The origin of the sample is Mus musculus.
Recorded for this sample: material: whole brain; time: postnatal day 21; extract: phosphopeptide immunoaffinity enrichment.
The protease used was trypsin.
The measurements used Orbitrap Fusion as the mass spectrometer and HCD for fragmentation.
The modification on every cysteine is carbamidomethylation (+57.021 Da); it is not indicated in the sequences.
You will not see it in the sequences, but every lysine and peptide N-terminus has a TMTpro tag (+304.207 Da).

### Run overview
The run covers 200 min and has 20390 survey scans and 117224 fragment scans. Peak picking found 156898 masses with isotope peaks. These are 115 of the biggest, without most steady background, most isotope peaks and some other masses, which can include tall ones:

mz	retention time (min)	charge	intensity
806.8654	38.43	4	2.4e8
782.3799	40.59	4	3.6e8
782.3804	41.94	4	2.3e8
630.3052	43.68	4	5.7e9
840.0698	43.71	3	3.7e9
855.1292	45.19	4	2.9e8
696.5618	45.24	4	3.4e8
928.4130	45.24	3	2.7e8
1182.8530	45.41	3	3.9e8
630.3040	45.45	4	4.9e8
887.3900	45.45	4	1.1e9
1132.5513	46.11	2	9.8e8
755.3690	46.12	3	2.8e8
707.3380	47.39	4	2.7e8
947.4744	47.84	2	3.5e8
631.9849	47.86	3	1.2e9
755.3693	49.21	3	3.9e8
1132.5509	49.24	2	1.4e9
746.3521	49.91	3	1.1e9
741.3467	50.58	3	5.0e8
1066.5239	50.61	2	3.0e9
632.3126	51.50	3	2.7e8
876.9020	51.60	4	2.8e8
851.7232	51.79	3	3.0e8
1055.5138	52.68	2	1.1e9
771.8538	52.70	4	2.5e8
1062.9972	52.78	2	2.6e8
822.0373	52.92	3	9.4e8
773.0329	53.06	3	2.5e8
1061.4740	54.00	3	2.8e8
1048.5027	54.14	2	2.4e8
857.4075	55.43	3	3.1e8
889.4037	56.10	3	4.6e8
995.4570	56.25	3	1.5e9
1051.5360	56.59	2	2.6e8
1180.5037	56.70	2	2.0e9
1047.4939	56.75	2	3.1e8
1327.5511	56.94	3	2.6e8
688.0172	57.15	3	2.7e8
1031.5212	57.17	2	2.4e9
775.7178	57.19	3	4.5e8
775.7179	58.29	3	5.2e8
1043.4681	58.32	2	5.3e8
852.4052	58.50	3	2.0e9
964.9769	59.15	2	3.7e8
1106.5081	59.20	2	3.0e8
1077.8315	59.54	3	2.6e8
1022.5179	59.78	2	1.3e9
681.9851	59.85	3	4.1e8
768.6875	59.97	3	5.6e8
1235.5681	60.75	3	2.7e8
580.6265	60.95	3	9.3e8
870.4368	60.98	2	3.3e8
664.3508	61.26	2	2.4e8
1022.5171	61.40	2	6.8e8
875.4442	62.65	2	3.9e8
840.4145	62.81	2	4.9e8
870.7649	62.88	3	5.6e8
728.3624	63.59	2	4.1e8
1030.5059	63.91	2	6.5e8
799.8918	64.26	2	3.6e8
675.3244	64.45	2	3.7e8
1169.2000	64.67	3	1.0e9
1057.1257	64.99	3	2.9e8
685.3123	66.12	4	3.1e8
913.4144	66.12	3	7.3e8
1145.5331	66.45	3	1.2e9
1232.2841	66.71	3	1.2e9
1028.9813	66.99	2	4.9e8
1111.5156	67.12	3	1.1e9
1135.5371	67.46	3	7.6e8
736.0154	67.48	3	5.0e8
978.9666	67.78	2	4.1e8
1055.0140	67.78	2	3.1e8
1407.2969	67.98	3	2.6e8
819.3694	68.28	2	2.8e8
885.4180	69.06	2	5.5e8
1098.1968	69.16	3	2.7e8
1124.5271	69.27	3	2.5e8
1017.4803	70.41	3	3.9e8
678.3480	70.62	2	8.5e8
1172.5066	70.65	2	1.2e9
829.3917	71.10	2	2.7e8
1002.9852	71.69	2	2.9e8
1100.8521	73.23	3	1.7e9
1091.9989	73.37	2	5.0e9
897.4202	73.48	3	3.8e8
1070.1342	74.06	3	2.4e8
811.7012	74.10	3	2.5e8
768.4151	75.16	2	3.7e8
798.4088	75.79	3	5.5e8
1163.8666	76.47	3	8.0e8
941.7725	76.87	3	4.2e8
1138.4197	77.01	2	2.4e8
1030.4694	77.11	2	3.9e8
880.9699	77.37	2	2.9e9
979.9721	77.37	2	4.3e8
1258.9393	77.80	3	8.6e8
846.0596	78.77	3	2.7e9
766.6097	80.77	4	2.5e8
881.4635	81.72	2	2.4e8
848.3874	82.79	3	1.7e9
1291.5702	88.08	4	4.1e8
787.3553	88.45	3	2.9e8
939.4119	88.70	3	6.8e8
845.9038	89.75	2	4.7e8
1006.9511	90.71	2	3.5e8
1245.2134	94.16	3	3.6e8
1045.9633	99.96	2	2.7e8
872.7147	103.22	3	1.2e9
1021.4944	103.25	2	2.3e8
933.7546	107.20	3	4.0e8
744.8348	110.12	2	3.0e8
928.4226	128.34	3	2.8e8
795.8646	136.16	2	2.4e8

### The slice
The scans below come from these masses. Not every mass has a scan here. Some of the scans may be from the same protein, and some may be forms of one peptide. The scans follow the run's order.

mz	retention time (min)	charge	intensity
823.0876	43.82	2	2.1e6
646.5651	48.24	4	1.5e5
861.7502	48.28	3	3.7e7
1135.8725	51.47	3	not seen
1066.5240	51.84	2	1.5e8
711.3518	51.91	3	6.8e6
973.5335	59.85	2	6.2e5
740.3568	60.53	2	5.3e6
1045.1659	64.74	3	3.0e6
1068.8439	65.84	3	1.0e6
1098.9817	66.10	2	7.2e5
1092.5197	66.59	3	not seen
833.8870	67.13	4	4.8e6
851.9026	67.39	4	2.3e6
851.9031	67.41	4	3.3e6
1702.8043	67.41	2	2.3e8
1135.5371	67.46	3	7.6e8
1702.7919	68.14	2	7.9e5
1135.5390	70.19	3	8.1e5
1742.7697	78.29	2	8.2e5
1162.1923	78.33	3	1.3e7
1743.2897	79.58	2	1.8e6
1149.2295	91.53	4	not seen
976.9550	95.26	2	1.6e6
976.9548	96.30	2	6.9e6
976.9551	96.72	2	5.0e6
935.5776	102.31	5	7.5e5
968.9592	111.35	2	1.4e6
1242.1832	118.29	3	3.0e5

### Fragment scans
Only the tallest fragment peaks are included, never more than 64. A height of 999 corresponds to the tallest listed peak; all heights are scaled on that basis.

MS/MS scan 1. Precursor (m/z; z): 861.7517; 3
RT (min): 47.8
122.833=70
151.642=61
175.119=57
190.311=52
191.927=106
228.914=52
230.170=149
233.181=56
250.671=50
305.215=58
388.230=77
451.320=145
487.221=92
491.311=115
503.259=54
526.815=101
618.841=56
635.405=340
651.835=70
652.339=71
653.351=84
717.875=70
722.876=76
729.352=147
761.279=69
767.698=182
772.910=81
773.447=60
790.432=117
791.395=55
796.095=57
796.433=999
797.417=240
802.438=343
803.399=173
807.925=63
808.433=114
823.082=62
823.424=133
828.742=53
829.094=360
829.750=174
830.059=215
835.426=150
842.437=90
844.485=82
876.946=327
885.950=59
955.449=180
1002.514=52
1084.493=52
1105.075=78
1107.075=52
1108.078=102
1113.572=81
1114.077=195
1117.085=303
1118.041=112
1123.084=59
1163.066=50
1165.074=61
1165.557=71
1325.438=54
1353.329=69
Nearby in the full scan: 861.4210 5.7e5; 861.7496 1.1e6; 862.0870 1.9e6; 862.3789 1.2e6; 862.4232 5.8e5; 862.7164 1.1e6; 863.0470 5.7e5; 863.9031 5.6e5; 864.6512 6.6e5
Sequence: GEATAERPGEAAVAS(+79.97)S(+79.97)PSK
P(correct): 85%
From: Myristoylated alanine-rich C-kinase substrate (Marcks, P26645)
Labelled peaks: y(1) (451.32), y(3) (635.41), b(10)(2+) (651.84), b(12)(2+) (722.88), b(14)(2+) (807.93), b(7)-NH3 (1002.51), b(15)-H3PO4(2+) (842.44), p-H3PO4(3+) (829.09), tag ion (305.22), b(10)(2+)+i (652.34), b(14)(2+)+i (808.43)

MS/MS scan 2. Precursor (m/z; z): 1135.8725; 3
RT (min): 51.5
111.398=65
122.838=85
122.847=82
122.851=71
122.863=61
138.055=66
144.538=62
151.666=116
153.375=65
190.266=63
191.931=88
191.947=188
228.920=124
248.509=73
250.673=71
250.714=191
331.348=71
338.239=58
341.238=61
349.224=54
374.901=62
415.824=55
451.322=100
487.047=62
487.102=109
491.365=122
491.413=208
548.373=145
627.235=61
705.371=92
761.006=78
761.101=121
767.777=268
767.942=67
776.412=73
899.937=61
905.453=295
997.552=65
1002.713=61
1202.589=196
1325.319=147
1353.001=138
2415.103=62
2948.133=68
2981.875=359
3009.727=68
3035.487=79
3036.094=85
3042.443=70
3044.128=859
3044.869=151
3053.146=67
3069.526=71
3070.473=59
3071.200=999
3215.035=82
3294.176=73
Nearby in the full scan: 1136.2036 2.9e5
Sequence: EAAEAEPAEPSS(+79.97)PAAEAEGASASSTSSPK selected as M+1
P(correct): 55%
Other possibilities: EAAEAEPAEPS(+79.97)SPAAEAEGASASSTSSPK selected as M+1 15%; EAAEAEPAEPSSPAAEAEGAS(+79.97)ASSTSSPK selected as M+1 10%; EAAEAEPAEPSSPAAEAEGASASSTSS(+79.97)PK selected as M+1 5%
The fragments leave the site open.
From: Myristoylated alanine-rich C-kinase substrate (Marcks, P26645)
Labelled peaks (best match): y(1) (451.32), y(2) (548.37), y(7) (997.55), b(4) (705.37), b(5) (776.41), b(6) (905.45), b(9) (1202.59)

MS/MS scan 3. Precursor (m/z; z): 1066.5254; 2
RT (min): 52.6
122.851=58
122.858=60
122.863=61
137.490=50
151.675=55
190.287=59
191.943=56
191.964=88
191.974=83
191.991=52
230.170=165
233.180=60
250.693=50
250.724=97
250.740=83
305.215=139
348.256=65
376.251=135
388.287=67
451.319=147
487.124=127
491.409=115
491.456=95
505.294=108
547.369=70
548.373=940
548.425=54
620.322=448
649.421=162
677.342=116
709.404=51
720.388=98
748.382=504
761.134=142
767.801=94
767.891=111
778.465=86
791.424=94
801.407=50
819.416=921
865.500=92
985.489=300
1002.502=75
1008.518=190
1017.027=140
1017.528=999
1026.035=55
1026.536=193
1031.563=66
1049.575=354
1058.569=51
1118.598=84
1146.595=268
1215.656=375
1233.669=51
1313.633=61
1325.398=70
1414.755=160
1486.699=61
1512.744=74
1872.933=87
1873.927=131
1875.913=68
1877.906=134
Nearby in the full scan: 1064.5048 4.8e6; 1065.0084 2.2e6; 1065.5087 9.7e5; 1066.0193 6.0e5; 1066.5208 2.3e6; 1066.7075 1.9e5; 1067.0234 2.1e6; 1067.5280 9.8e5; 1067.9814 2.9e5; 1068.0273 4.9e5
Sequence: AEDGAAPS(+79.97)PSSETPK
P(correct): 99%
From: Myristoylated alanine-rich C-kinase substrate (Marcks, P26645)
Labelled peaks: y(1) (451.32), y(2) (548.37), y(3) (649.42), y(4) (778.47), y(5) (865.50), y(7) (1049.58), y(9) (1313.63), b(1) (376.25), b(2) (505.29), b(3) (620.32), b(4) (677.34), b(5) (748.38), b(6) (819.42), y(7)-H2O (1031.56), y(8)-H3PO4 (1118.60), y(9)-H3PO4 (1215.66), y(12)-H3PO4 (1414.76), b(6)-H2O (801.41), b(8)-H3PO4 (985.49), b(13)-H3PO4 (1486.70), a(1) (348.26), a(5) (720.39), a(6) (791.42), p-H3PO4(2+) (1017.53), tag ion (305.22)

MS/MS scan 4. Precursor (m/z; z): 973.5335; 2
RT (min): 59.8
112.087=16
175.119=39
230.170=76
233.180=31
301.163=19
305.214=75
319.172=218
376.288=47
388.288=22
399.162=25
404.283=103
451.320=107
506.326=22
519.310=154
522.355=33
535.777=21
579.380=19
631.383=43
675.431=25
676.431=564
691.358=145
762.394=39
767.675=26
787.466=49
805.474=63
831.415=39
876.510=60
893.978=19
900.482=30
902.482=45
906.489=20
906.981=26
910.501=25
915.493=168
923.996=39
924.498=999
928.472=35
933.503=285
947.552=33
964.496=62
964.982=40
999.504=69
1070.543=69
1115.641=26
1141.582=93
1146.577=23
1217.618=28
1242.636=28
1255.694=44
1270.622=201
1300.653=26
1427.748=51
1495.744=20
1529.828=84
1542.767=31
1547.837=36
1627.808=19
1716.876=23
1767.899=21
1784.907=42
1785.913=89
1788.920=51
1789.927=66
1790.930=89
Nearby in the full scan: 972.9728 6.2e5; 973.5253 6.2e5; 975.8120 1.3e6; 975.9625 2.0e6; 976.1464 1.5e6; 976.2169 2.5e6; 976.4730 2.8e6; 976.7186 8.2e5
Sequence: VN(-17.03)GDASPAAAEPGAK
P(correct): 70%
From: Myristoylated alanine-rich C-kinase substrate (Marcks, P26645), if the peptide is right
Labelled peaks: y(1) (451.32), y(2) (522.36), y(3) (579.38), y(4) (676.43), y(5) (805.47), y(6) (876.51), y(7) (947.55), y(9) (1115.64), y(14) (1542.77), b(1) (404.28), b(6) (831.42), b(7) (928.47), b(8) (999.50), b(9) (1070.54), b(10) (1141.58), b(11) (1270.62), b(14) (1495.74), y(5)-H2O (787.47), y(11)-H2O (1255.69), y(13)-H2O (1427.75), a(1) (376.29), a(11) (1242.64), tag ion (305.21)

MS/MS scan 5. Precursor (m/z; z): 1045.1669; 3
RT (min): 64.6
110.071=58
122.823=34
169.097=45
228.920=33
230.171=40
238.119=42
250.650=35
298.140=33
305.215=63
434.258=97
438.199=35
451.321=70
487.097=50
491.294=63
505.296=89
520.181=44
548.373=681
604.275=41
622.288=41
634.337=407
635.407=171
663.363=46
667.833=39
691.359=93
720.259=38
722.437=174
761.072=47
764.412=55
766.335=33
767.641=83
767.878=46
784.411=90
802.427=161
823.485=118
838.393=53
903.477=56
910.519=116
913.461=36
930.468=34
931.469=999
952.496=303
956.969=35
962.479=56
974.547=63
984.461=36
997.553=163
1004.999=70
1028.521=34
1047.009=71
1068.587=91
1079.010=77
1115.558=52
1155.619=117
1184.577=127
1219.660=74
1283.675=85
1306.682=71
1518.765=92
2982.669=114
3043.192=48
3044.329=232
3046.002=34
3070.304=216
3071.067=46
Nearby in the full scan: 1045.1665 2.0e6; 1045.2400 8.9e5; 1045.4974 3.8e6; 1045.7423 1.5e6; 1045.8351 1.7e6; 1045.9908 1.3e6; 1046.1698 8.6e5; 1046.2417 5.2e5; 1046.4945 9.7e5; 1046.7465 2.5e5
Sequence: EAEPAEPSS(+79.97)PAAEAEGASASSTSSPK
P(correct): 98%
From: Myristoylated alanine-rich C-kinase substrate (Marcks, P26645)
Labelled peaks: y(1) (451.32), y(2) (548.37), y(3) (635.41), y(4) (722.44), y(5) (823.49), y(6) (910.52), y(7) (997.55), y(8) (1068.59), y(9) (1155.62), y(11) (1283.68), b(1) (434.26), b(2) (505.30), b(3) (634.34), b(5) (802.43), b(6) (931.47), b(7) (1028.52), b(8) (1115.56), b(5)-H2O (784.41), b(6)-H2O (913.46), b(9)-H3PO4 (1184.58), a(6) (903.48), int. PA (169.10), int. AEP (298.14), int. PSS(+79.97)PA (520.18), tag ion (305.22)

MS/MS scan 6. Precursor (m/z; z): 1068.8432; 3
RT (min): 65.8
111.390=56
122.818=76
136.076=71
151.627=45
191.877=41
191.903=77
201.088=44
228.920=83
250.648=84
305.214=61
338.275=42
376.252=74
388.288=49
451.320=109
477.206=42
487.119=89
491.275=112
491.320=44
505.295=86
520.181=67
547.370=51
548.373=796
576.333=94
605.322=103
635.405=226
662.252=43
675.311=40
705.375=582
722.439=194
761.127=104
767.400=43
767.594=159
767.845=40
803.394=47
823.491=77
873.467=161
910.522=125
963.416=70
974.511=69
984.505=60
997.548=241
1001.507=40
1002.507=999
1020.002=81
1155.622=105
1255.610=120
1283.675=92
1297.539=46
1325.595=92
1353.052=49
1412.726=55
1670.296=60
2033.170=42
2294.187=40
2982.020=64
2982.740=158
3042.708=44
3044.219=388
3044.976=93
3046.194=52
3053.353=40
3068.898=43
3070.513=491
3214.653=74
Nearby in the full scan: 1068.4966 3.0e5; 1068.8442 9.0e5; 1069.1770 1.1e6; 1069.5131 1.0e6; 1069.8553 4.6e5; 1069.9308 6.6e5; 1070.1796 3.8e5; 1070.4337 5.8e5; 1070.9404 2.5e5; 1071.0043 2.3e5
Compared with scan 5, the neutral mass is about 71.03 Da heavier. Shared peaks include that scan's y(2), y(3), y(4), y(5), y(6), y(7), y(9) and y(11). Shifted by that mass: that scan's b(1) to 505.30 (b(2) here), b(2) to 576.33 (b(3) here), b(3) to 705.38 (b(4) here), b(5) to 873.47 (b(6) here), b(6) to 1002.51 (b(7) here).
Sequence: AEAEPAEPSS(+79.97)PAAEAEGASASSTSSPK
P(correct): 70%
Other possibilities: AEAEPAEPS(+79.97)SPAAEAEGASASSTSSPK 25%
The fragments leave the site open.
From: Myristoylated alanine-rich C-kinase substrate (Marcks, P26645)
Labelled peaks (best match): y(1) (451.32), y(2) (548.37), y(3) (635.41), y(4) (722.44), y(5) (823.49), y(6) (910.52), y(7) (997.55), y(9) (1155.62), y(11) (1283.68), y(12) (1412.73), b(1) (376.25), b(2) (505.30), b(3) (576.33), b(4) (705.38), b(6) (873.47), b(7) (1002.51), y(10)-NH3(2+) (605.32), b(7)-H2O (984.51), b(10)-H3PO4 (1255.61), a(7) (974.51), int. EA (201.09), int. PSS(+79.97)PA (520.18), tag ion (305.21)

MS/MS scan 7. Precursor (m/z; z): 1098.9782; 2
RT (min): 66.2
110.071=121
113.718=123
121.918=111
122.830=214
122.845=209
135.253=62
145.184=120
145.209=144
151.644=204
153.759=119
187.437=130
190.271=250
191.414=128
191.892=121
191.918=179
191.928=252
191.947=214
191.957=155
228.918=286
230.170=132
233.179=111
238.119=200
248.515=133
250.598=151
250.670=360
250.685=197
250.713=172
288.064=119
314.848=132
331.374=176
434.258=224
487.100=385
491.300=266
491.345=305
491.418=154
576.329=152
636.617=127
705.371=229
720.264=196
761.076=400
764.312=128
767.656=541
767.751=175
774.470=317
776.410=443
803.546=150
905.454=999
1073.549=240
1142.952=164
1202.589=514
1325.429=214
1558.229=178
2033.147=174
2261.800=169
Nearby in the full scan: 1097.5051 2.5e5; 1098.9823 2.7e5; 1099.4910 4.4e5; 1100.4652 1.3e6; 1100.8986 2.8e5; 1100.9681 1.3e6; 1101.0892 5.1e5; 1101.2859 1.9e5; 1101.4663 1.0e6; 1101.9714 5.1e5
Sequence: EAAEAEPAEPSS(+79.97)PAAEAEG
P(correct): 70%
Other possibilities: EAAEAEPAEPS(+79.97)SPAAEAEG 15%
The fragments leave the site open.
From: Myristoylated alanine-rich C-kinase substrate (Marcks, P26645)
Labelled peaks (best match): b(1) (434.26), b(3) (576.33), b(4) (705.37), b(5) (776.41), b(6) (905.45), b(8) (1073.55), b(9) (1202.59)

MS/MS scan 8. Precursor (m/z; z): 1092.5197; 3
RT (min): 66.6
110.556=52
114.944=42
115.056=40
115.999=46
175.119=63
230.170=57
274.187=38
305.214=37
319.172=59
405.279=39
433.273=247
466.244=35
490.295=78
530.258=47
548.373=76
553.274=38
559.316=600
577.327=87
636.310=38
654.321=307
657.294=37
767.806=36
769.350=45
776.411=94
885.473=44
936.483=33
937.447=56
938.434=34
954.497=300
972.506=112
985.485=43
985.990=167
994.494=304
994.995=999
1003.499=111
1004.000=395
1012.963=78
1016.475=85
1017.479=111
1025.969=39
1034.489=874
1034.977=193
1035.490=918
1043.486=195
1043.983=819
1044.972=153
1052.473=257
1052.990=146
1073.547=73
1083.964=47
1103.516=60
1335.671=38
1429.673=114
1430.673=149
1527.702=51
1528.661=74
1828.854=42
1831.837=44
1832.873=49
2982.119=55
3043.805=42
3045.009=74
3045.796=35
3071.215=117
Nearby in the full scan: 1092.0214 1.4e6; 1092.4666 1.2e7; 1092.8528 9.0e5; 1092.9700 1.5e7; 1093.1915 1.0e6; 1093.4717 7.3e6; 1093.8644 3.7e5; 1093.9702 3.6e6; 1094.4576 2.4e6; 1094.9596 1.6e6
Sequence: AAEAEPAEPSSPAAEAEGASASSTSS(+79.97)PK
P(correct): 30%
Other possibilities: AAEAEPAEPSSPAAEAEGASASSTS(+79.97)SPK 5%
The fragments leave the site open.
From: Myristoylated alanine-rich C-kinase substrate (Marcks, P26645), if the peptide is right
Labelled peaks (best match): y(2) (548.37), b(5) (776.41), b(8) (1073.55), y(7)-H2O(2+) (530.26), y(19)-NH3(2+) (1044.97), tag ion (305.21)

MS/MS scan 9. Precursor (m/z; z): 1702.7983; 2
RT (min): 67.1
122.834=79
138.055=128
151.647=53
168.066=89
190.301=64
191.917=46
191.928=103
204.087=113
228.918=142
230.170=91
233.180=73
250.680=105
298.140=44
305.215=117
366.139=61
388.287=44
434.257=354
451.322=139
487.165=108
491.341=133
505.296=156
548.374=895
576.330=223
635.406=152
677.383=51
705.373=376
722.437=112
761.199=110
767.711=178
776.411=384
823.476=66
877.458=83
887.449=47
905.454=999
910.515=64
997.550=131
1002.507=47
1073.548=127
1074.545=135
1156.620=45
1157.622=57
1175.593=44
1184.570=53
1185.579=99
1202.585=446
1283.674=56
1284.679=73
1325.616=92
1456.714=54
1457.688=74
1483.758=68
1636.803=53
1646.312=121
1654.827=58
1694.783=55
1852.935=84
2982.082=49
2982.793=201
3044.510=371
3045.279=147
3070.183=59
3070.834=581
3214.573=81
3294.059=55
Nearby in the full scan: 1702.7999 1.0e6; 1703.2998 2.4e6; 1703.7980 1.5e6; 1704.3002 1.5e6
Relative to scan 5, the neutral mass is about 271.10 Da heavier. Recurring here: scan 5's b(2), y(1), y(2), y(3), y(4), y(6), y(7) and y(11). Moved by the same mass: that scan's b(3) to 905.45 (b(6) here), b(5) to 1073.55 (b(8) here), b(6) to 1202.59 (b(9) here).
Sequence: EAAEAEPAEPSS(+79.97)PAAEAEGASASSTSSPK
P(correct): 65%
Other possibilities: EAAEAEPAEPS(+79.97)SPAAEAEGASASSTSSPK 35%
The fragments leave the site open.
From: Myristoylated alanine-rich C-kinase substrate (Marcks, P26645)
Labelled peaks (best match): y(1) (451.32), y(2) (548.37), y(3) (635.41), y(4) (722.44), y(6) (910.52), y(7) (997.55), y(11) (1283.67), y(13) (1483.76), b(1) (434.26), b(2) (505.30), b(3) (576.33), b(4) (705.37), b(5) (776.41), b(6) (905.45), b(7) (1002.51), b(8) (1073.55), b(9) (1202.59), b(6)-H2O (887.45), b(9)-H2O (1184.57), a(4) (677.38), a(6) (877.46), int. AEP (298.14), tag ion (305.22), b(8)+i (1074.55), y(11)+i (1284.68)

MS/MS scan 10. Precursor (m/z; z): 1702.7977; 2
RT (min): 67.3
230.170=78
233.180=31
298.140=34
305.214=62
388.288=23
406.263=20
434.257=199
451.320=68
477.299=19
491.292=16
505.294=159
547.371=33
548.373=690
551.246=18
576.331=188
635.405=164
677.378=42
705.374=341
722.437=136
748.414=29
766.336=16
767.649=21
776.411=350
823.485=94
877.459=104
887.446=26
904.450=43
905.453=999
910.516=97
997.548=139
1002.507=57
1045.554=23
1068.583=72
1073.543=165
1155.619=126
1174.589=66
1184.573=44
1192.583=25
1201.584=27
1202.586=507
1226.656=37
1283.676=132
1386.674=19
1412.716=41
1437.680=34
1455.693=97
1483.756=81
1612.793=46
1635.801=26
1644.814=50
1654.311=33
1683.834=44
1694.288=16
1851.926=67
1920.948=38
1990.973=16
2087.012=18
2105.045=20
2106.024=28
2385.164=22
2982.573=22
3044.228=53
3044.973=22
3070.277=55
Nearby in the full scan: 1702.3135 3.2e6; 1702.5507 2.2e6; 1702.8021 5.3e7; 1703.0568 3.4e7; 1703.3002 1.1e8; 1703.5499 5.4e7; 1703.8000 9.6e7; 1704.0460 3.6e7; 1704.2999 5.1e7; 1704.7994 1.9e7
Against scan 5, this peptide measures about 271.10 Da heavier. Recurring here: that scan's y(3), y(4), y(5), y(6), y(7), y(8), y(9) and y(11). Moved by the same mass: scan 5's b(3) to 905.45 (b(6) here), b(5) to 1073.54 (b(8) here), b(6) to 1202.59 (b(9) here), b(8) to 1386.67 (b(11) here).
Sequence: EAAEAEPAEPSS(+79.97)PAAEAEGASASSTSSPK
P(correct): 98%
From: Myristoylated alanine-rich C-kinase substrate (Marcks, P26645)
Labelled peaks: y(1) (451.32), y(2) (548.37), y(3) (635.41), y(4) (722.44), y(5) (823.49), y(6) (910.52), y(7) (997.55), y(8) (1068.58), y(9) (1155.62), y(10) (1226.66), y(11) (1283.68), y(12) (1412.72), y(13) (1483.76), y(14) (1612.79), y(15) (1683.83), y(17) (1851.93), b(1) (434.26), b(2) (505.29), b(3) (576.33), b(4) (705.37), b(5) (776.41), b(6) (905.45), b(7) (1002.51), b(8) (1073.54), b(9) (1202.59), b(11) (1386.67), y(18)-H3PO4 (1920.95), y(20)-H3PO4 (2105.05), y(23)-H3PO4(2+) (1201.58), b(6)-H2O (887.45), b(9)-H2O (1184.57), b(12)-H3PO4 (1455.69), a(1) (406.26), a(2) (477.30), a(4) (677.38), a(5) (748.41), a(6) (877.46), a(8) (1045.55), a(9) (1174.59), p-NH3(2+) (1694.29), int. AEP (298.14), tag ion (305.21)

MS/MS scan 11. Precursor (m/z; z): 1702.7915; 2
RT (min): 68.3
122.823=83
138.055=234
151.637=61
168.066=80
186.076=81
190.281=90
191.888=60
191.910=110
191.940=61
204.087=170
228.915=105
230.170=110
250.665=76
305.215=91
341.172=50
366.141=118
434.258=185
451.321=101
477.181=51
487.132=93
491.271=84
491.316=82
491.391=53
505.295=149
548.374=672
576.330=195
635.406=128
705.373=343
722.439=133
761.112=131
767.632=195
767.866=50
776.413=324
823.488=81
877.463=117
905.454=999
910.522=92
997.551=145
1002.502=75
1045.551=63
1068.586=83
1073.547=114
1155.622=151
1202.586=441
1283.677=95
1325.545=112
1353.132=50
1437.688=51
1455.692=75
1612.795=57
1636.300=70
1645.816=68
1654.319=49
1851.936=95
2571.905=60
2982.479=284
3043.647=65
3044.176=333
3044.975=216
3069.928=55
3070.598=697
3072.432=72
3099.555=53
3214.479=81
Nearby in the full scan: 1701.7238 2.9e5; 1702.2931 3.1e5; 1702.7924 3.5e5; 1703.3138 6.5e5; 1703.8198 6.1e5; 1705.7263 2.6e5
The same precursor as scan 10. Shared peaks include scan 10's y(5), y(6), y(7), y(8), y(9), y(11), y(14) and y(17).
Sequence: EAAEAEPAEPSS(+79.97)PAAEAEGASASSTSSPK
P(correct): 80%
Other possibilities: EAAEAEPAEPS(+79.97)SPAAEAEGASASSTSSPK 20%
The fragments leave the site open.
From: Myristoylated alanine-rich C-kinase substrate (Marcks, P26645)
Labelled peaks (best match): y(1) (451.32), y(2) (548.37), y(3) (635.41), y(4) (722.44), y(5) (823.49), y(6) (910.52), y(7) (997.55), y(8) (1068.59), y(9) (1155.62), y(11) (1283.68), y(14) (1612.80), y(17) (1851.94), b(1) (434.26), b(2) (505.30), b(3) (576.33), b(4) (705.37), b(5) (776.41), b(6) (905.45), b(7) (1002.50), b(8) (1073.55), b(9) (1202.59), b(12)-H3PO4 (1455.69), a(6) (877.46), a(8) (1045.55), tag ion (305.22)

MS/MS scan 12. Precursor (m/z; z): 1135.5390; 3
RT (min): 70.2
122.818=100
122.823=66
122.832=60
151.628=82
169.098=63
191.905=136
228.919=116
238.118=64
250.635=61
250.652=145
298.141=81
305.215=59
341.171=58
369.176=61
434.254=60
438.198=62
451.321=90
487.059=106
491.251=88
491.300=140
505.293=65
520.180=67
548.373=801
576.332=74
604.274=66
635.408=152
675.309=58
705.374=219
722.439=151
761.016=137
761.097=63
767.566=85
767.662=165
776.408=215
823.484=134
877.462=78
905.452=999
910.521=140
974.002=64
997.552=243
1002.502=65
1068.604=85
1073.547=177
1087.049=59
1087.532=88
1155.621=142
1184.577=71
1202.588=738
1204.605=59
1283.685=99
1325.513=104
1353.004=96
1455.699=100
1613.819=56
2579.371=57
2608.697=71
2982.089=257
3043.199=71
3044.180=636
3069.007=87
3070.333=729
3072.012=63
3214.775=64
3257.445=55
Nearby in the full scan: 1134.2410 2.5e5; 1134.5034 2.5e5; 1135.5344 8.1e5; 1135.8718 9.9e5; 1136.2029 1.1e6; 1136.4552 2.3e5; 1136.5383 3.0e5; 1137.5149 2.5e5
Same neutral mass as scan 10, in a different charge state, but 3 min later. Shared peaks include that scan's y(3), y(4), y(5), y(6), y(7), y(8), y(9) and y(11).
Sequence: EAAEAEPAEPSS(+79.97)PAAEAEGASASSTSSPK
P(correct): 75%
Other possibilities: EAAEAEPAEPS(+79.97)SPAAEAEGASASSTSSPK 20%
The fragments leave the site open.
From: Myristoylated alanine-rich C-kinase substrate (Marcks, P26645)
Labelled peaks (best match): y(1) (451.32), y(2) (548.37), y(3) (635.41), y(4) (722.44), y(5) (823.48), y(6) (910.52), y(7) (997.55), y(8) (1068.60), y(9) (1155.62), y(11) (1283.69), b(1) (434.25), b(2) (505.29), b(3) (576.33), b(4) (705.37), b(5) (776.41), b(6) (905.45), b(7) (1002.50), b(8) (1073.55), b(9) (1202.59), b(9)-H2O (1184.58), b(12)-H3PO4 (1455.70), a(6) (877.46), int. PA (169.10), int. AEP (298.14), int. AEPA (369.18), int. PSS(+79.97)PA (520.18), tag ion (305.22)

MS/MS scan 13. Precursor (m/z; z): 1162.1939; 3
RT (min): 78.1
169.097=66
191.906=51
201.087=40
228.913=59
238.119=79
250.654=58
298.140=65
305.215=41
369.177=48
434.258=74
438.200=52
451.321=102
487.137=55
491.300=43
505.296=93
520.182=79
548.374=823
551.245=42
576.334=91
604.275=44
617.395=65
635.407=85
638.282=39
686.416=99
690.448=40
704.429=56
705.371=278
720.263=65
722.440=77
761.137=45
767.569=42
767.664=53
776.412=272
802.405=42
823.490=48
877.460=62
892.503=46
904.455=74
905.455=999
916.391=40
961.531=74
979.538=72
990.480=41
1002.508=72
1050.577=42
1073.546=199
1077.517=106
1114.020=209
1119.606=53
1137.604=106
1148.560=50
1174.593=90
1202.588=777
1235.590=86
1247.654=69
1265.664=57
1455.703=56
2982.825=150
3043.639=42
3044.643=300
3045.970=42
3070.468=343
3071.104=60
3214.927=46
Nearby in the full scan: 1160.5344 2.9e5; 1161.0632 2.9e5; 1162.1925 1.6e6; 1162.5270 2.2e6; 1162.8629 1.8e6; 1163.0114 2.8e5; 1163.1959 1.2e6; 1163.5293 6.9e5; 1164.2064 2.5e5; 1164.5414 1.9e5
Relative to scan 10, this peptide measures about 79.98 Da heavier. The peaks in common include scan 10's b(7), b(8), b(9), y(1), y(2), y(3), y(4) and y(5). Moved by the same mass: scan 10's y(6) to 990.48, y(7) to 1077.52, y(8) to 1148.56, y(9) to 1235.59.
Sequence: EAAEAEPAEPSS(+79.97)PAAEAEGASASS(+79.97)TSSPK
P(correct): 60%
Other possibilities: EAAEAEPAEPS(+79.97)SPAAEAEGASASS(+79.97)TSSPK 15%; EAAEAEPAEPSS(+79.97)PAAEAEGASASSTS(+79.97)SPK 10%; EAAEAEPAEPSS(+79.97)PAAEAEGASASSTSS(+79.97)PK 5%
The fragments leave the site open.
From: Myristoylated alanine-rich C-kinase substrate (Marcks, P26645)
Labelled peaks (best match): y(1) (451.32), y(2) (548.37), y(3) (635.41), y(4) (722.44), y(5) (823.49), y(6) (990.48), y(7) (1077.52), y(8) (1148.56), y(9) (1235.59), b(1) (434.26), b(2) (505.30), b(3) (576.33), b(4) (705.37), b(5) (776.41), b(6) (905.46), b(7) (1002.51), b(8) (1073.55), b(9) (1202.59), y(3)-H2O (617.40), y(4)-H2O (704.43), y(6)-H3PO4 (892.50), y(7)-H3PO4 (979.54), y(8)-H3PO4 (1050.58), y(9)-H3PO4 (1137.60), y(11)-H3PO4 (1265.66), b(12)-H3PO4 (1455.70), a(6) (877.46), a(9) (1174.59), int. PA (169.10), int. AE (201.09), int. AEP (298.14), int. AEPA (369.18), int. PSS(+79.97)PA (520.18), tag ion (305.22)

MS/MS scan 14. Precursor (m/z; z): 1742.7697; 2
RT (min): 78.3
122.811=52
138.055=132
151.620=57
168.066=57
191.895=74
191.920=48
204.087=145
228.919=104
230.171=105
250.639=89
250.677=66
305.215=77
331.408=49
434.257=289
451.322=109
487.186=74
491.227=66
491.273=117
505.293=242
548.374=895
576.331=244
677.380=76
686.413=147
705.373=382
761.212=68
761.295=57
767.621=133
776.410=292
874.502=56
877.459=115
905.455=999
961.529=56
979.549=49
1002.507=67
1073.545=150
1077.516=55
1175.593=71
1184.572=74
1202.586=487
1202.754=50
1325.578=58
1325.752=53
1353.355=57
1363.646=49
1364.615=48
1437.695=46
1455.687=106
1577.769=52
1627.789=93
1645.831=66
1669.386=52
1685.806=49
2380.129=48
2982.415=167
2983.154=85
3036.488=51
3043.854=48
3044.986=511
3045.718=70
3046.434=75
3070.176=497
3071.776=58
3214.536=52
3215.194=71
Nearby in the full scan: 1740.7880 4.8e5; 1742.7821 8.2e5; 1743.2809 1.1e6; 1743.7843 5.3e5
Compared with scan 10, the neutral mass is about 79.94 Da heavier. The peaks in common include that scan's b(4), b(5), b(6), b(7), b(8), b(9), y(1) and y(2). Moved by the same mass: scan 10's y(7) to 1077.52, y(11) to 1363.65.
Sequence: EAAEAEPAEPSS(+79.97)PAAEAEGASASSTSS(+79.97)PK
P(correct): 55%
Other possibilities: EAAEAEPAEPS(+79.97)SPAAEAEGASASSTSS(+79.97)PK 25%; EAAEAEPAEPSS(+79.97)PAAEAEGASASSTS(+79.97)SPK 5%
The fragments leave the site open.
From: Myristoylated alanine-rich C-kinase substrate (Marcks, P26645)
Labelled peaks (best match): y(1) (451.32), y(2) (548.37), y(7) (1077.52), y(11) (1363.65), b(1) (434.26), b(2) (505.29), b(3) (576.33), b(4) (705.37), b(5) (776.41), b(6) (905.46), b(7) (1002.51), b(8) (1073.55), b(9) (1202.59), b(9)-H2O (1184.57), b(12)-H3PO4 (1455.69), a(4) (677.38), a(6) (877.46), tag ion (305.22)

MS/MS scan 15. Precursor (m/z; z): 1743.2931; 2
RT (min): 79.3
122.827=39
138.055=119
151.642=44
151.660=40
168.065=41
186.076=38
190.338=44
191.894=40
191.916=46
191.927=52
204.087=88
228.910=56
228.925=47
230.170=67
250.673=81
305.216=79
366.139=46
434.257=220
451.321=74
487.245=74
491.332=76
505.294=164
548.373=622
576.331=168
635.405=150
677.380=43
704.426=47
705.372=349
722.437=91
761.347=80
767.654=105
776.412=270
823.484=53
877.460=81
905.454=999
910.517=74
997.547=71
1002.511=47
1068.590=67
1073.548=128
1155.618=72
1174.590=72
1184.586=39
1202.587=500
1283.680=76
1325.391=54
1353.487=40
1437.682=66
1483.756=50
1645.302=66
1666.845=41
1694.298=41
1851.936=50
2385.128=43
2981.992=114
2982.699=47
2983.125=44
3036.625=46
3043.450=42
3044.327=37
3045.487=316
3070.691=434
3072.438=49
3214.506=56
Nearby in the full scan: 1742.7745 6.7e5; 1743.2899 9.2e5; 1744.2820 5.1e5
Sequence: EAAEAEPAEPS(+79.97)S(+79.97)PAAEAEGASASSTSSPK selected as M+1
P(correct): 99%
From: Myristoylated alanine-rich C-kinase substrate (Marcks, P26645)
Labelled peaks: y(1) (451.32), y(2) (548.37), y(3) (635.41), y(4) (722.44), y(5) (823.48), y(6) (910.52), y(7) (997.55), y(8) (1068.59), y(9) (1155.62), y(11) (1283.68), y(13) (1483.76), y(17) (1851.94), b(1) (434.26), b(2) (505.29), b(3) (576.33), b(4) (705.37), b(5) (776.41), b(6) (905.45), b(7) (1002.51), b(8) (1073.55), b(9) (1202.59), y(4)-H2O (704.43), b(9)-H2O (1184.59), a(4) (677.38), a(6) (877.46), a(9) (1174.59), tag ion (305.22)

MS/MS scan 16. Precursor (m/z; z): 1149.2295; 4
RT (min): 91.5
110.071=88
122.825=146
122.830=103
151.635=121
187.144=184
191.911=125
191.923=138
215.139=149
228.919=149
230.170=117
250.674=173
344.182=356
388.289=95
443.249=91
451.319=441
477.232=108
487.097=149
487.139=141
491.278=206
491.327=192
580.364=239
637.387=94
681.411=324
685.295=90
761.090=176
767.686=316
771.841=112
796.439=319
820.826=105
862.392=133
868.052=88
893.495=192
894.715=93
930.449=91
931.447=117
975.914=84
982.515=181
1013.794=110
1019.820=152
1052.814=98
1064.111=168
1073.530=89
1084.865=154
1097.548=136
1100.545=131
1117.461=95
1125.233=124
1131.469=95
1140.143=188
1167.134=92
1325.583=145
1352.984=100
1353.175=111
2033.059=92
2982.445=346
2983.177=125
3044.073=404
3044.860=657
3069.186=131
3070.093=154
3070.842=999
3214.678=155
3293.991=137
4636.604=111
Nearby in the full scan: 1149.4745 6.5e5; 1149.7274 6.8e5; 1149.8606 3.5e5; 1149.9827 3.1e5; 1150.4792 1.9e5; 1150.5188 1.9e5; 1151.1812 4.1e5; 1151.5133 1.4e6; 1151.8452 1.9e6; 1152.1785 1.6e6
Sequence: ADTSHDS(+79.97)RDSS(+79.97)DLQSSHCTLDEACEDLDWDTEK
P(correct): 40%
Other possibilities: ADTSHDS(+79.97)RDS(+79.97)SDLQSSHCTLDEACEDLDWDTEK 35%
The fragments leave the site open.
From: NMDA receptor synaptonuclear signaling and neuronal migration factor (Nsmf, Q99NF2), if the peptide is right
Labelled peaks (best match): y(1) (451.32), y(2) (580.36), y(3) (681.41), y(4) (796.44), y(5) (982.52), y(6) (1097.55), b(2) (491.28), b(6) (931.45), b(9)(2+) (685.30), b(12)-H3PO4(2+) (820.83), imm(H) (110.07)

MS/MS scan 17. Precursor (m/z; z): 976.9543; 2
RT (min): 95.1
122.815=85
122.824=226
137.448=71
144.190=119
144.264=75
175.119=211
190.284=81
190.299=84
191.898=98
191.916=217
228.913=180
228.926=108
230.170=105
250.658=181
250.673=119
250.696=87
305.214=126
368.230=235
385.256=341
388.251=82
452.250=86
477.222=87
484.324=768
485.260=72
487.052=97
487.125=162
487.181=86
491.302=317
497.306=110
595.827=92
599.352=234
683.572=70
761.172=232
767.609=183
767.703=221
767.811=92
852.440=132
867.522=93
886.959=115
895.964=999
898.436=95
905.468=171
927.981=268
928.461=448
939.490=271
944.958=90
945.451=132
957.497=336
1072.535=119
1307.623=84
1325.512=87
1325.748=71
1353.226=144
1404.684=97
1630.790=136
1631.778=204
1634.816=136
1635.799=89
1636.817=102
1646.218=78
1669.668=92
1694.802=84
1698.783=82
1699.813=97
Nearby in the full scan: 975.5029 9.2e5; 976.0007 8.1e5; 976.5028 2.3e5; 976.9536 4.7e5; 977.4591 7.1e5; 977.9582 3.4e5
Sequence: M(+15.99)YS(+79.97)VDGVSDDVPIR
P(correct): 90%
Other possibilities: M(+15.99)Y(+79.97)SVDGVSDDVPIR 5%
The fragments leave the site open.
From: NMDA receptor synaptonuclear signaling and neuronal migration factor (Nsmf, Q99NF2)
Labelled peaks (best match): y(1) (175.12), y(3) (385.26), y(4) (484.32), y(5) (599.35), y(9) (957.50), y(10) (1072.54), b(1) (452.25), y(3)-NH3 (368.23), y(9)-H2O (939.49), b(5)-H3PO4 (898.44), p-CH4SO(2+) (944.96), tag ion (305.21)

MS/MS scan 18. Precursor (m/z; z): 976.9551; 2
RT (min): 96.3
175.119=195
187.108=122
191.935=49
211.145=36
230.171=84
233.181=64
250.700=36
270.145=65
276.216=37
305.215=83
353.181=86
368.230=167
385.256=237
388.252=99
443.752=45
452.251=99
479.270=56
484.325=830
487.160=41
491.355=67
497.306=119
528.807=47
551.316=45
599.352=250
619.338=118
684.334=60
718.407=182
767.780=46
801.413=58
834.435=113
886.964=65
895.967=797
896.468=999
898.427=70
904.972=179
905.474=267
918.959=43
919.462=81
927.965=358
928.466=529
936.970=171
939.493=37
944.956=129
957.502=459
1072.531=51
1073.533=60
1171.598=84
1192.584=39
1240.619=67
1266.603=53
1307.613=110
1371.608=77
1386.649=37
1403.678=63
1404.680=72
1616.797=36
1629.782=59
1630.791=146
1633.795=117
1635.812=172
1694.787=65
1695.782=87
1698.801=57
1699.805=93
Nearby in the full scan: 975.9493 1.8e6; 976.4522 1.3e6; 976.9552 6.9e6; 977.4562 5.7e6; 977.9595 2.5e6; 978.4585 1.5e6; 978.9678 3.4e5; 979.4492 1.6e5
The same precursor as scan 17. Recurring here: scan 17's b(1), y(1), y(3), y(4), y(5), y(9) and y(10).
Sequence: M(+15.99)YS(+79.97)VDGVSDDVPIR
P(correct): 99%
From: NMDA receptor synaptonuclear signaling and neuronal migration factor (Nsmf, Q99NF2)
Labelled peaks: y(1) (175.12), y(3) (385.26), y(4) (484.33), y(5) (599.35), y(7) (801.41), y(9) (957.50), y(10) (1072.53), y(11) (1171.60), b(1) (452.25), y(3)-NH3 (368.23), y(9)-H2O (939.49), y(12)-H3PO4 (1240.62), y(13)-H3PO4 (1403.68), b(2)-CH4SO (551.32), b(3)-H3PO4 (684.33), b(5)-H3PO4 (898.43), b(10)-H3PO4 (1371.61), p-H3PO4(2+) (927.97), p-CH4SO(2+) (944.96), tag ion (305.22), p-H3PO4(2+)+i (928.47), y(10)+i (1073.53), y(13)-H3PO4+i (1404.68)

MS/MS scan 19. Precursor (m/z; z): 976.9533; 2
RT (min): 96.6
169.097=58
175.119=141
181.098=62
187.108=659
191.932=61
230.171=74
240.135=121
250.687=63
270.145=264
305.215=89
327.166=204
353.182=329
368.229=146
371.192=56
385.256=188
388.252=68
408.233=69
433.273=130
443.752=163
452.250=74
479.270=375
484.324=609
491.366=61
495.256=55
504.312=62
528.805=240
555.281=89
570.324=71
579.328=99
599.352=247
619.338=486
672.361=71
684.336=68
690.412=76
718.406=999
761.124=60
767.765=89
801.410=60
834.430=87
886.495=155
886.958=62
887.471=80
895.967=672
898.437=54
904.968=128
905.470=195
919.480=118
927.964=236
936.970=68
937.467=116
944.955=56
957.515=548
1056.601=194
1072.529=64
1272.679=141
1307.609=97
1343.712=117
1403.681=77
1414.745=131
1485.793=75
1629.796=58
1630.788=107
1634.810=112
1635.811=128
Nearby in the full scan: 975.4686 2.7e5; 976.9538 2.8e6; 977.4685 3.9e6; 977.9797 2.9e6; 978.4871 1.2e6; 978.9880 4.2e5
The same precursor as scan 17. The peaks in common include scan 17's b(1), y(1), y(3), y(4), y(5) and y(10).
Sequence: M(+15.99)YS(+79.97)VDGVSDDVPIR
P(correct): 99%
From: NMDA receptor synaptonuclear signaling and neuronal migration factor (Nsmf, Q99NF2)
Labelled peaks: y(1) (175.12), y(3) (385.26), y(4) (484.32), y(5) (599.35), y(7) (801.41), y(10) (1072.53), b(1) (452.25), y(3)-NH3 (368.23), y(13)-H3PO4 (1403.68), b(3)-H3PO4 (684.34), b(5)-H3PO4 (898.44), p-H3PO4(2+) (927.96), p-CH4SO(2+) (944.96), int. VDGV (371.19), tag ion (305.22)

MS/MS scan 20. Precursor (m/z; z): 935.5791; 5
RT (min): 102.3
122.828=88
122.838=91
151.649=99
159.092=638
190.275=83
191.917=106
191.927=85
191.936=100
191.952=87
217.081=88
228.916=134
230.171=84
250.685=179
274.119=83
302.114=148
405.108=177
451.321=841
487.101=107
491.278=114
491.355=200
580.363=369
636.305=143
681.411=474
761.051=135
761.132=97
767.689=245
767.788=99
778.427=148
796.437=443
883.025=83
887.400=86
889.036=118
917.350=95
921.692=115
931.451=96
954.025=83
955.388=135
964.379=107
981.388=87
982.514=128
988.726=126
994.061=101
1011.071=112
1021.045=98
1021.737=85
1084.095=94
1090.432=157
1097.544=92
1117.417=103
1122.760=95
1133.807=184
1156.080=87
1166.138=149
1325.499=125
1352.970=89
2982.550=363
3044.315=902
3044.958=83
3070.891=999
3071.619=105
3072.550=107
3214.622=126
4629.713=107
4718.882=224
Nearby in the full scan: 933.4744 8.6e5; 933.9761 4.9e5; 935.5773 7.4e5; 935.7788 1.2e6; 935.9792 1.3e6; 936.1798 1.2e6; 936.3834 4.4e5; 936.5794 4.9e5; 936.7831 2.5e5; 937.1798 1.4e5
Sequence: ADTSHDS(+79.97)RDS(+79.97)S(+79.97)DLQSSHCTLDEACEDLDWDTEK
P(correct): 45%
Other possibilities: ADTS(+79.97)HDSRDS(+79.97)S(+79.97)DLQSSHCTLDEACEDLDWDTEK 15%; ADT(+79.97)SHDSRDS(+79.97)S(+79.97)DLQSSHCTLDEACEDLDWDTEK 10%
The fragments leave the site open.
From: NMDA receptor synaptonuclear signaling and neuronal migration factor (Nsmf, Q99NF2), if the peptide is right
Labelled peaks (best match): y(1) (451.32), y(2) (580.36), y(3) (681.41), y(4) (796.44), y(5) (982.51), y(6) (1097.54), b(2) (491.28), b(6) (931.45), b(16)(2+) (1117.42), b(21)(3+) (954.03), y(4)-H2O (778.43), b(9)-H3PO4(2+) (636.31), b(13)-H3PO4(2+) (917.35), b(14)-H3PO4(2+) (981.39), int. CED (405.11), imm(W) (159.09)

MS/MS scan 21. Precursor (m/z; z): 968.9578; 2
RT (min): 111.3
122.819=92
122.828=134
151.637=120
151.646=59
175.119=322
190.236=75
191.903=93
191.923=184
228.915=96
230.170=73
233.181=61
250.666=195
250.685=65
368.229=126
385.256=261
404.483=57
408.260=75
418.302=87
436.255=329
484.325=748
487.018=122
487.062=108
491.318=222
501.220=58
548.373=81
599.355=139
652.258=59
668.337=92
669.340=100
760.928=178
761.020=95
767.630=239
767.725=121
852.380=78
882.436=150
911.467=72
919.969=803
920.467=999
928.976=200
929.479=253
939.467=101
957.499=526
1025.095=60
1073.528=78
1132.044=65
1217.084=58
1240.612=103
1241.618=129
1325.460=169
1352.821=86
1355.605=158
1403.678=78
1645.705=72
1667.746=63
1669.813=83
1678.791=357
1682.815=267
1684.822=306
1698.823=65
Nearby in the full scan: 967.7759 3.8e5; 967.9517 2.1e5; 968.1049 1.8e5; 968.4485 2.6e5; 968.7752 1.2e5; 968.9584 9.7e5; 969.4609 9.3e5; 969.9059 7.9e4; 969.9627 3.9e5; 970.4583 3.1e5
Against scan 19, this peptide measures about 15.99 Da lighter. Shared peaks include that scan's y(1), y(3), y(4) and y(5). Moved by the same mass: that scan's b(1) to 436.26.
Sequence: MYS(+79.97)VDGVSDDVPIR
P(correct): 99%
From: NMDA receptor synaptonuclear signaling and neuronal migration factor (Nsmf, Q99NF2)
Labelled peaks: y(1) (175.12), y(3) (385.26), y(4) (484.33), y(5) (599.36), y(9) (957.50), b(1) (436.26), y(3)-NH3 (368.23), y(12)-H3PO4 (1240.61), y(13)-H3PO4 (1403.68), b(3)-H3PO4 (668.34), b(5)-H3PO4 (882.44), b(10)-H3PO4 (1355.61), a(1) (408.26), p-H3PO4(2+) (919.97), p-H3PO4(2+)+i (920.47), y(12)-H3PO4+i (1241.62)

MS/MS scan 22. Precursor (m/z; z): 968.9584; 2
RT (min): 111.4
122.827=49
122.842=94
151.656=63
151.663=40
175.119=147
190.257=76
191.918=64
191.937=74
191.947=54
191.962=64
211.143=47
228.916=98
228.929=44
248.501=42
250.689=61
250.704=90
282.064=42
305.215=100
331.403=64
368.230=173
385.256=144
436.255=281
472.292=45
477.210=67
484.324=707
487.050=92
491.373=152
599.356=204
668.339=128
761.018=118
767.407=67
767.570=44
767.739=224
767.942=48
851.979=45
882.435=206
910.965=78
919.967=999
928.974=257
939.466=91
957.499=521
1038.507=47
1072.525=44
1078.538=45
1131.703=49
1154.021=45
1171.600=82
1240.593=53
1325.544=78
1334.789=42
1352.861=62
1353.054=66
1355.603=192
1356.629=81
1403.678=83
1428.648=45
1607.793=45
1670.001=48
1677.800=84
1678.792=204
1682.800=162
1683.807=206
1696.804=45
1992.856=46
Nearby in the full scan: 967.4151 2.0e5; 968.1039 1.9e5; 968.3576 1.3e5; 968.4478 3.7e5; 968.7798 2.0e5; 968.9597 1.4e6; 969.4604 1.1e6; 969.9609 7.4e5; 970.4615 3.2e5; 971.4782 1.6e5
The same precursor as scan 21 and at about the same time. Shared peaks include that scan's b(1), y(1), y(3), y(4), y(5) and y(9).
Sequence: MYS(+79.97)VDGVSDDVPIR
P(correct): 99%
From: NMDA receptor synaptonuclear signaling and neuronal migration factor (Nsmf, Q99NF2)
Labelled peaks: y(1) (175.12), y(3) (385.26), y(4) (484.32), y(5) (599.36), y(9) (957.50), y(10) (1072.53), y(11) (1171.60), b(1) (436.26), y(3)-NH3 (368.23), y(13)-H3PO4 (1403.68), b(3)-H3PO4 (668.34), b(4)-H3PO4 (767.41), b(5)-H3PO4 (882.44), b(9)-H3PO4 (1240.59), b(10)-H3PO4 (1355.60), p-H3PO4(2+) (919.97), int. PI (211.14), tag ion (305.22)

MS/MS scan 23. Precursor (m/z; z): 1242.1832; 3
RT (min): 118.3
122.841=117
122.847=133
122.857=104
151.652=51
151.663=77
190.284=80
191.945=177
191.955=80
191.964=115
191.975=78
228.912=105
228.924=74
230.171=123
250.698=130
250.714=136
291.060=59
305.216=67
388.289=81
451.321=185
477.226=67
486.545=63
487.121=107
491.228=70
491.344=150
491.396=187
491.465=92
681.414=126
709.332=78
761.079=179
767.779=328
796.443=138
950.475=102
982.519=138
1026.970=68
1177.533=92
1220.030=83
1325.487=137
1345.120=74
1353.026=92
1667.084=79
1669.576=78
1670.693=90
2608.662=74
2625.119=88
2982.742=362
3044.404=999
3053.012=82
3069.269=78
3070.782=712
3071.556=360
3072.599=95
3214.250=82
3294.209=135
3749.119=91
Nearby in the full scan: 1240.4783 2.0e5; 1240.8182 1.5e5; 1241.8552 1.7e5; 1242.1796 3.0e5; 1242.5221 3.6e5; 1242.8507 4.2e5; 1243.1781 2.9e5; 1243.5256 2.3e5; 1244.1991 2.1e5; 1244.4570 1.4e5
Sequence: DSSDLQS(+79.97)S(+79.97)HCTLDEACEDLDWDTEK
P(correct): 50%
Other possibilities: DSSDLQS(+79.97)SHCT(+79.97)LDEACEDLDWDTEK 20%; DSSDLQSS(+79.97)HCT(+79.97)LDEACEDLDWDTEK 20%
The fragments leave the site open.
From: NMDA receptor synaptonuclear signaling and neuronal migration factor (Nsmf, Q99NF2)
Labelled peaks (best match): y(1) (451.32), y(3) (681.41), y(4) (796.44), y(5) (982.52), b(4) (709.33), b(6) (950.48), tag ion (305.22)

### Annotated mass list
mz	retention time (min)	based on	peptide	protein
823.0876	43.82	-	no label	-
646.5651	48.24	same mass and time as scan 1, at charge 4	GEATAERPGEAAVAS(+79.97)S(+79.97)PSK	Marcks
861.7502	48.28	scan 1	GEATAERPGEAAVAS(+79.97)S(+79.97)PSK	Marcks
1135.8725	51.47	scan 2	EAAEAEPAEPSS(+79.97)PAAEAEGASASSTSSPK selected as M+1 (site uncertain)	Marcks
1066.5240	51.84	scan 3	AEDGAAPS(+79.97)PSSETPK	Marcks
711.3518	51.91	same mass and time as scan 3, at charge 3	AEDGAAPS(+79.97)PSSETPK	Marcks
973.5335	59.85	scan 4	VN(-17.03)GDASPAAAEPGAK (uncertain)	Marcks, if the peptide is right
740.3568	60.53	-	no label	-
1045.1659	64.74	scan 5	EAEPAEPSS(+79.97)PAAEAEGASASSTSSPK	Marcks
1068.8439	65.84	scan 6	AEAEPAEPSS(+79.97)PAAEAEGASASSTSSPK (site uncertain)	Marcks
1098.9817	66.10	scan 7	EAAEAEPAEPSS(+79.97)PAAEAEG (site uncertain)	Marcks
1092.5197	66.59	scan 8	AAEAEPAEPSSPAAEAEGASASSTSS(+79.97)PK (only a guess)	Marcks, if the peptide is right
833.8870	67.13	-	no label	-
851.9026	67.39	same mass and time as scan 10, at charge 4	EAAEAEPAEPSS(+79.97)PAAEAEGASASSTSSPK	Marcks
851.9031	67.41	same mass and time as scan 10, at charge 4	EAAEAEPAEPSS(+79.97)PAAEAEGASASSTSSPK	Marcks
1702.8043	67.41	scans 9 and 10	EAAEAEPAEPSS(+79.97)PAAEAEGASASSTSSPK	Marcks
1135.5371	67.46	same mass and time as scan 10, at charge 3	EAAEAEPAEPSS(+79.97)PAAEAEGASASSTSSPK	Marcks
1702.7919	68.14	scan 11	EAAEAEPAEPSS(+79.97)PAAEAEGASASSTSSPK (site uncertain)	Marcks
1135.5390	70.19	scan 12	EAAEAEPAEPSS(+79.97)PAAEAEGASASSTSSPK (site uncertain)	Marcks
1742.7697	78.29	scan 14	EAAEAEPAEPSS(+79.97)PAAEAEGASASSTSS(+79.97)PK (site uncertain)	Marcks
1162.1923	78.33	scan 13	EAAEAEPAEPSS(+79.97)PAAEAEGASASS(+79.97)TSSPK (site uncertain)	Marcks
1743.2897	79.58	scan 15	EAAEAEPAEPS(+79.97)S(+79.97)PAAEAEGASASSTSSPK selected as M+1	Marcks
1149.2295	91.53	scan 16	ADTSHDS(+79.97)RDSS(+79.97)DLQSSHCTLDEACEDLDWDTEK (only a guess)	Nsmf, if the peptide is right
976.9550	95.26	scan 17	M(+15.99)YS(+79.97)VDGVSDDVPIR (site uncertain)	Nsmf
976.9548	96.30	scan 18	M(+15.99)YS(+79.97)VDGVSDDVPIR	Nsmf
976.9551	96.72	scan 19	M(+15.99)YS(+79.97)VDGVSDDVPIR	Nsmf
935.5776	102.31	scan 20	ADTSHDS(+79.97)RDS(+79.97)S(+79.97)DLQSSHCTLDEACEDLDWDTEK (only a guess)	Nsmf, if the peptide is right
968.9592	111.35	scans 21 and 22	MYS(+79.97)VDGVSDDVPIR	Nsmf
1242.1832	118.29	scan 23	DSSDLQS(+79.97)S(+79.97)HCTLDEACEDLDWDTEK (site uncertain)	Nsmf

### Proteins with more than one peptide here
- Scans 1, 2, 3, 5, 6, 7, 9, 10, 11, 12, 13, 14 and 15: 6 peptides of Myristoylated alanine-rich C-kinase substrate (Marcks, P26645). These scans cover residues 12-30 and 102-145 of its 309 residues. Scans 4 and 8 may belong here too.
- Scans 17, 18, 19, 21, 22 and 23: 2 peptides of NMDA receptor synaptonuclear signaling and neuronal migration factor (Nsmf, Q99NF2). These scans cover residues 204-217 and 309-333 of its 532 residues. Scans 16 and 20 may belong here too.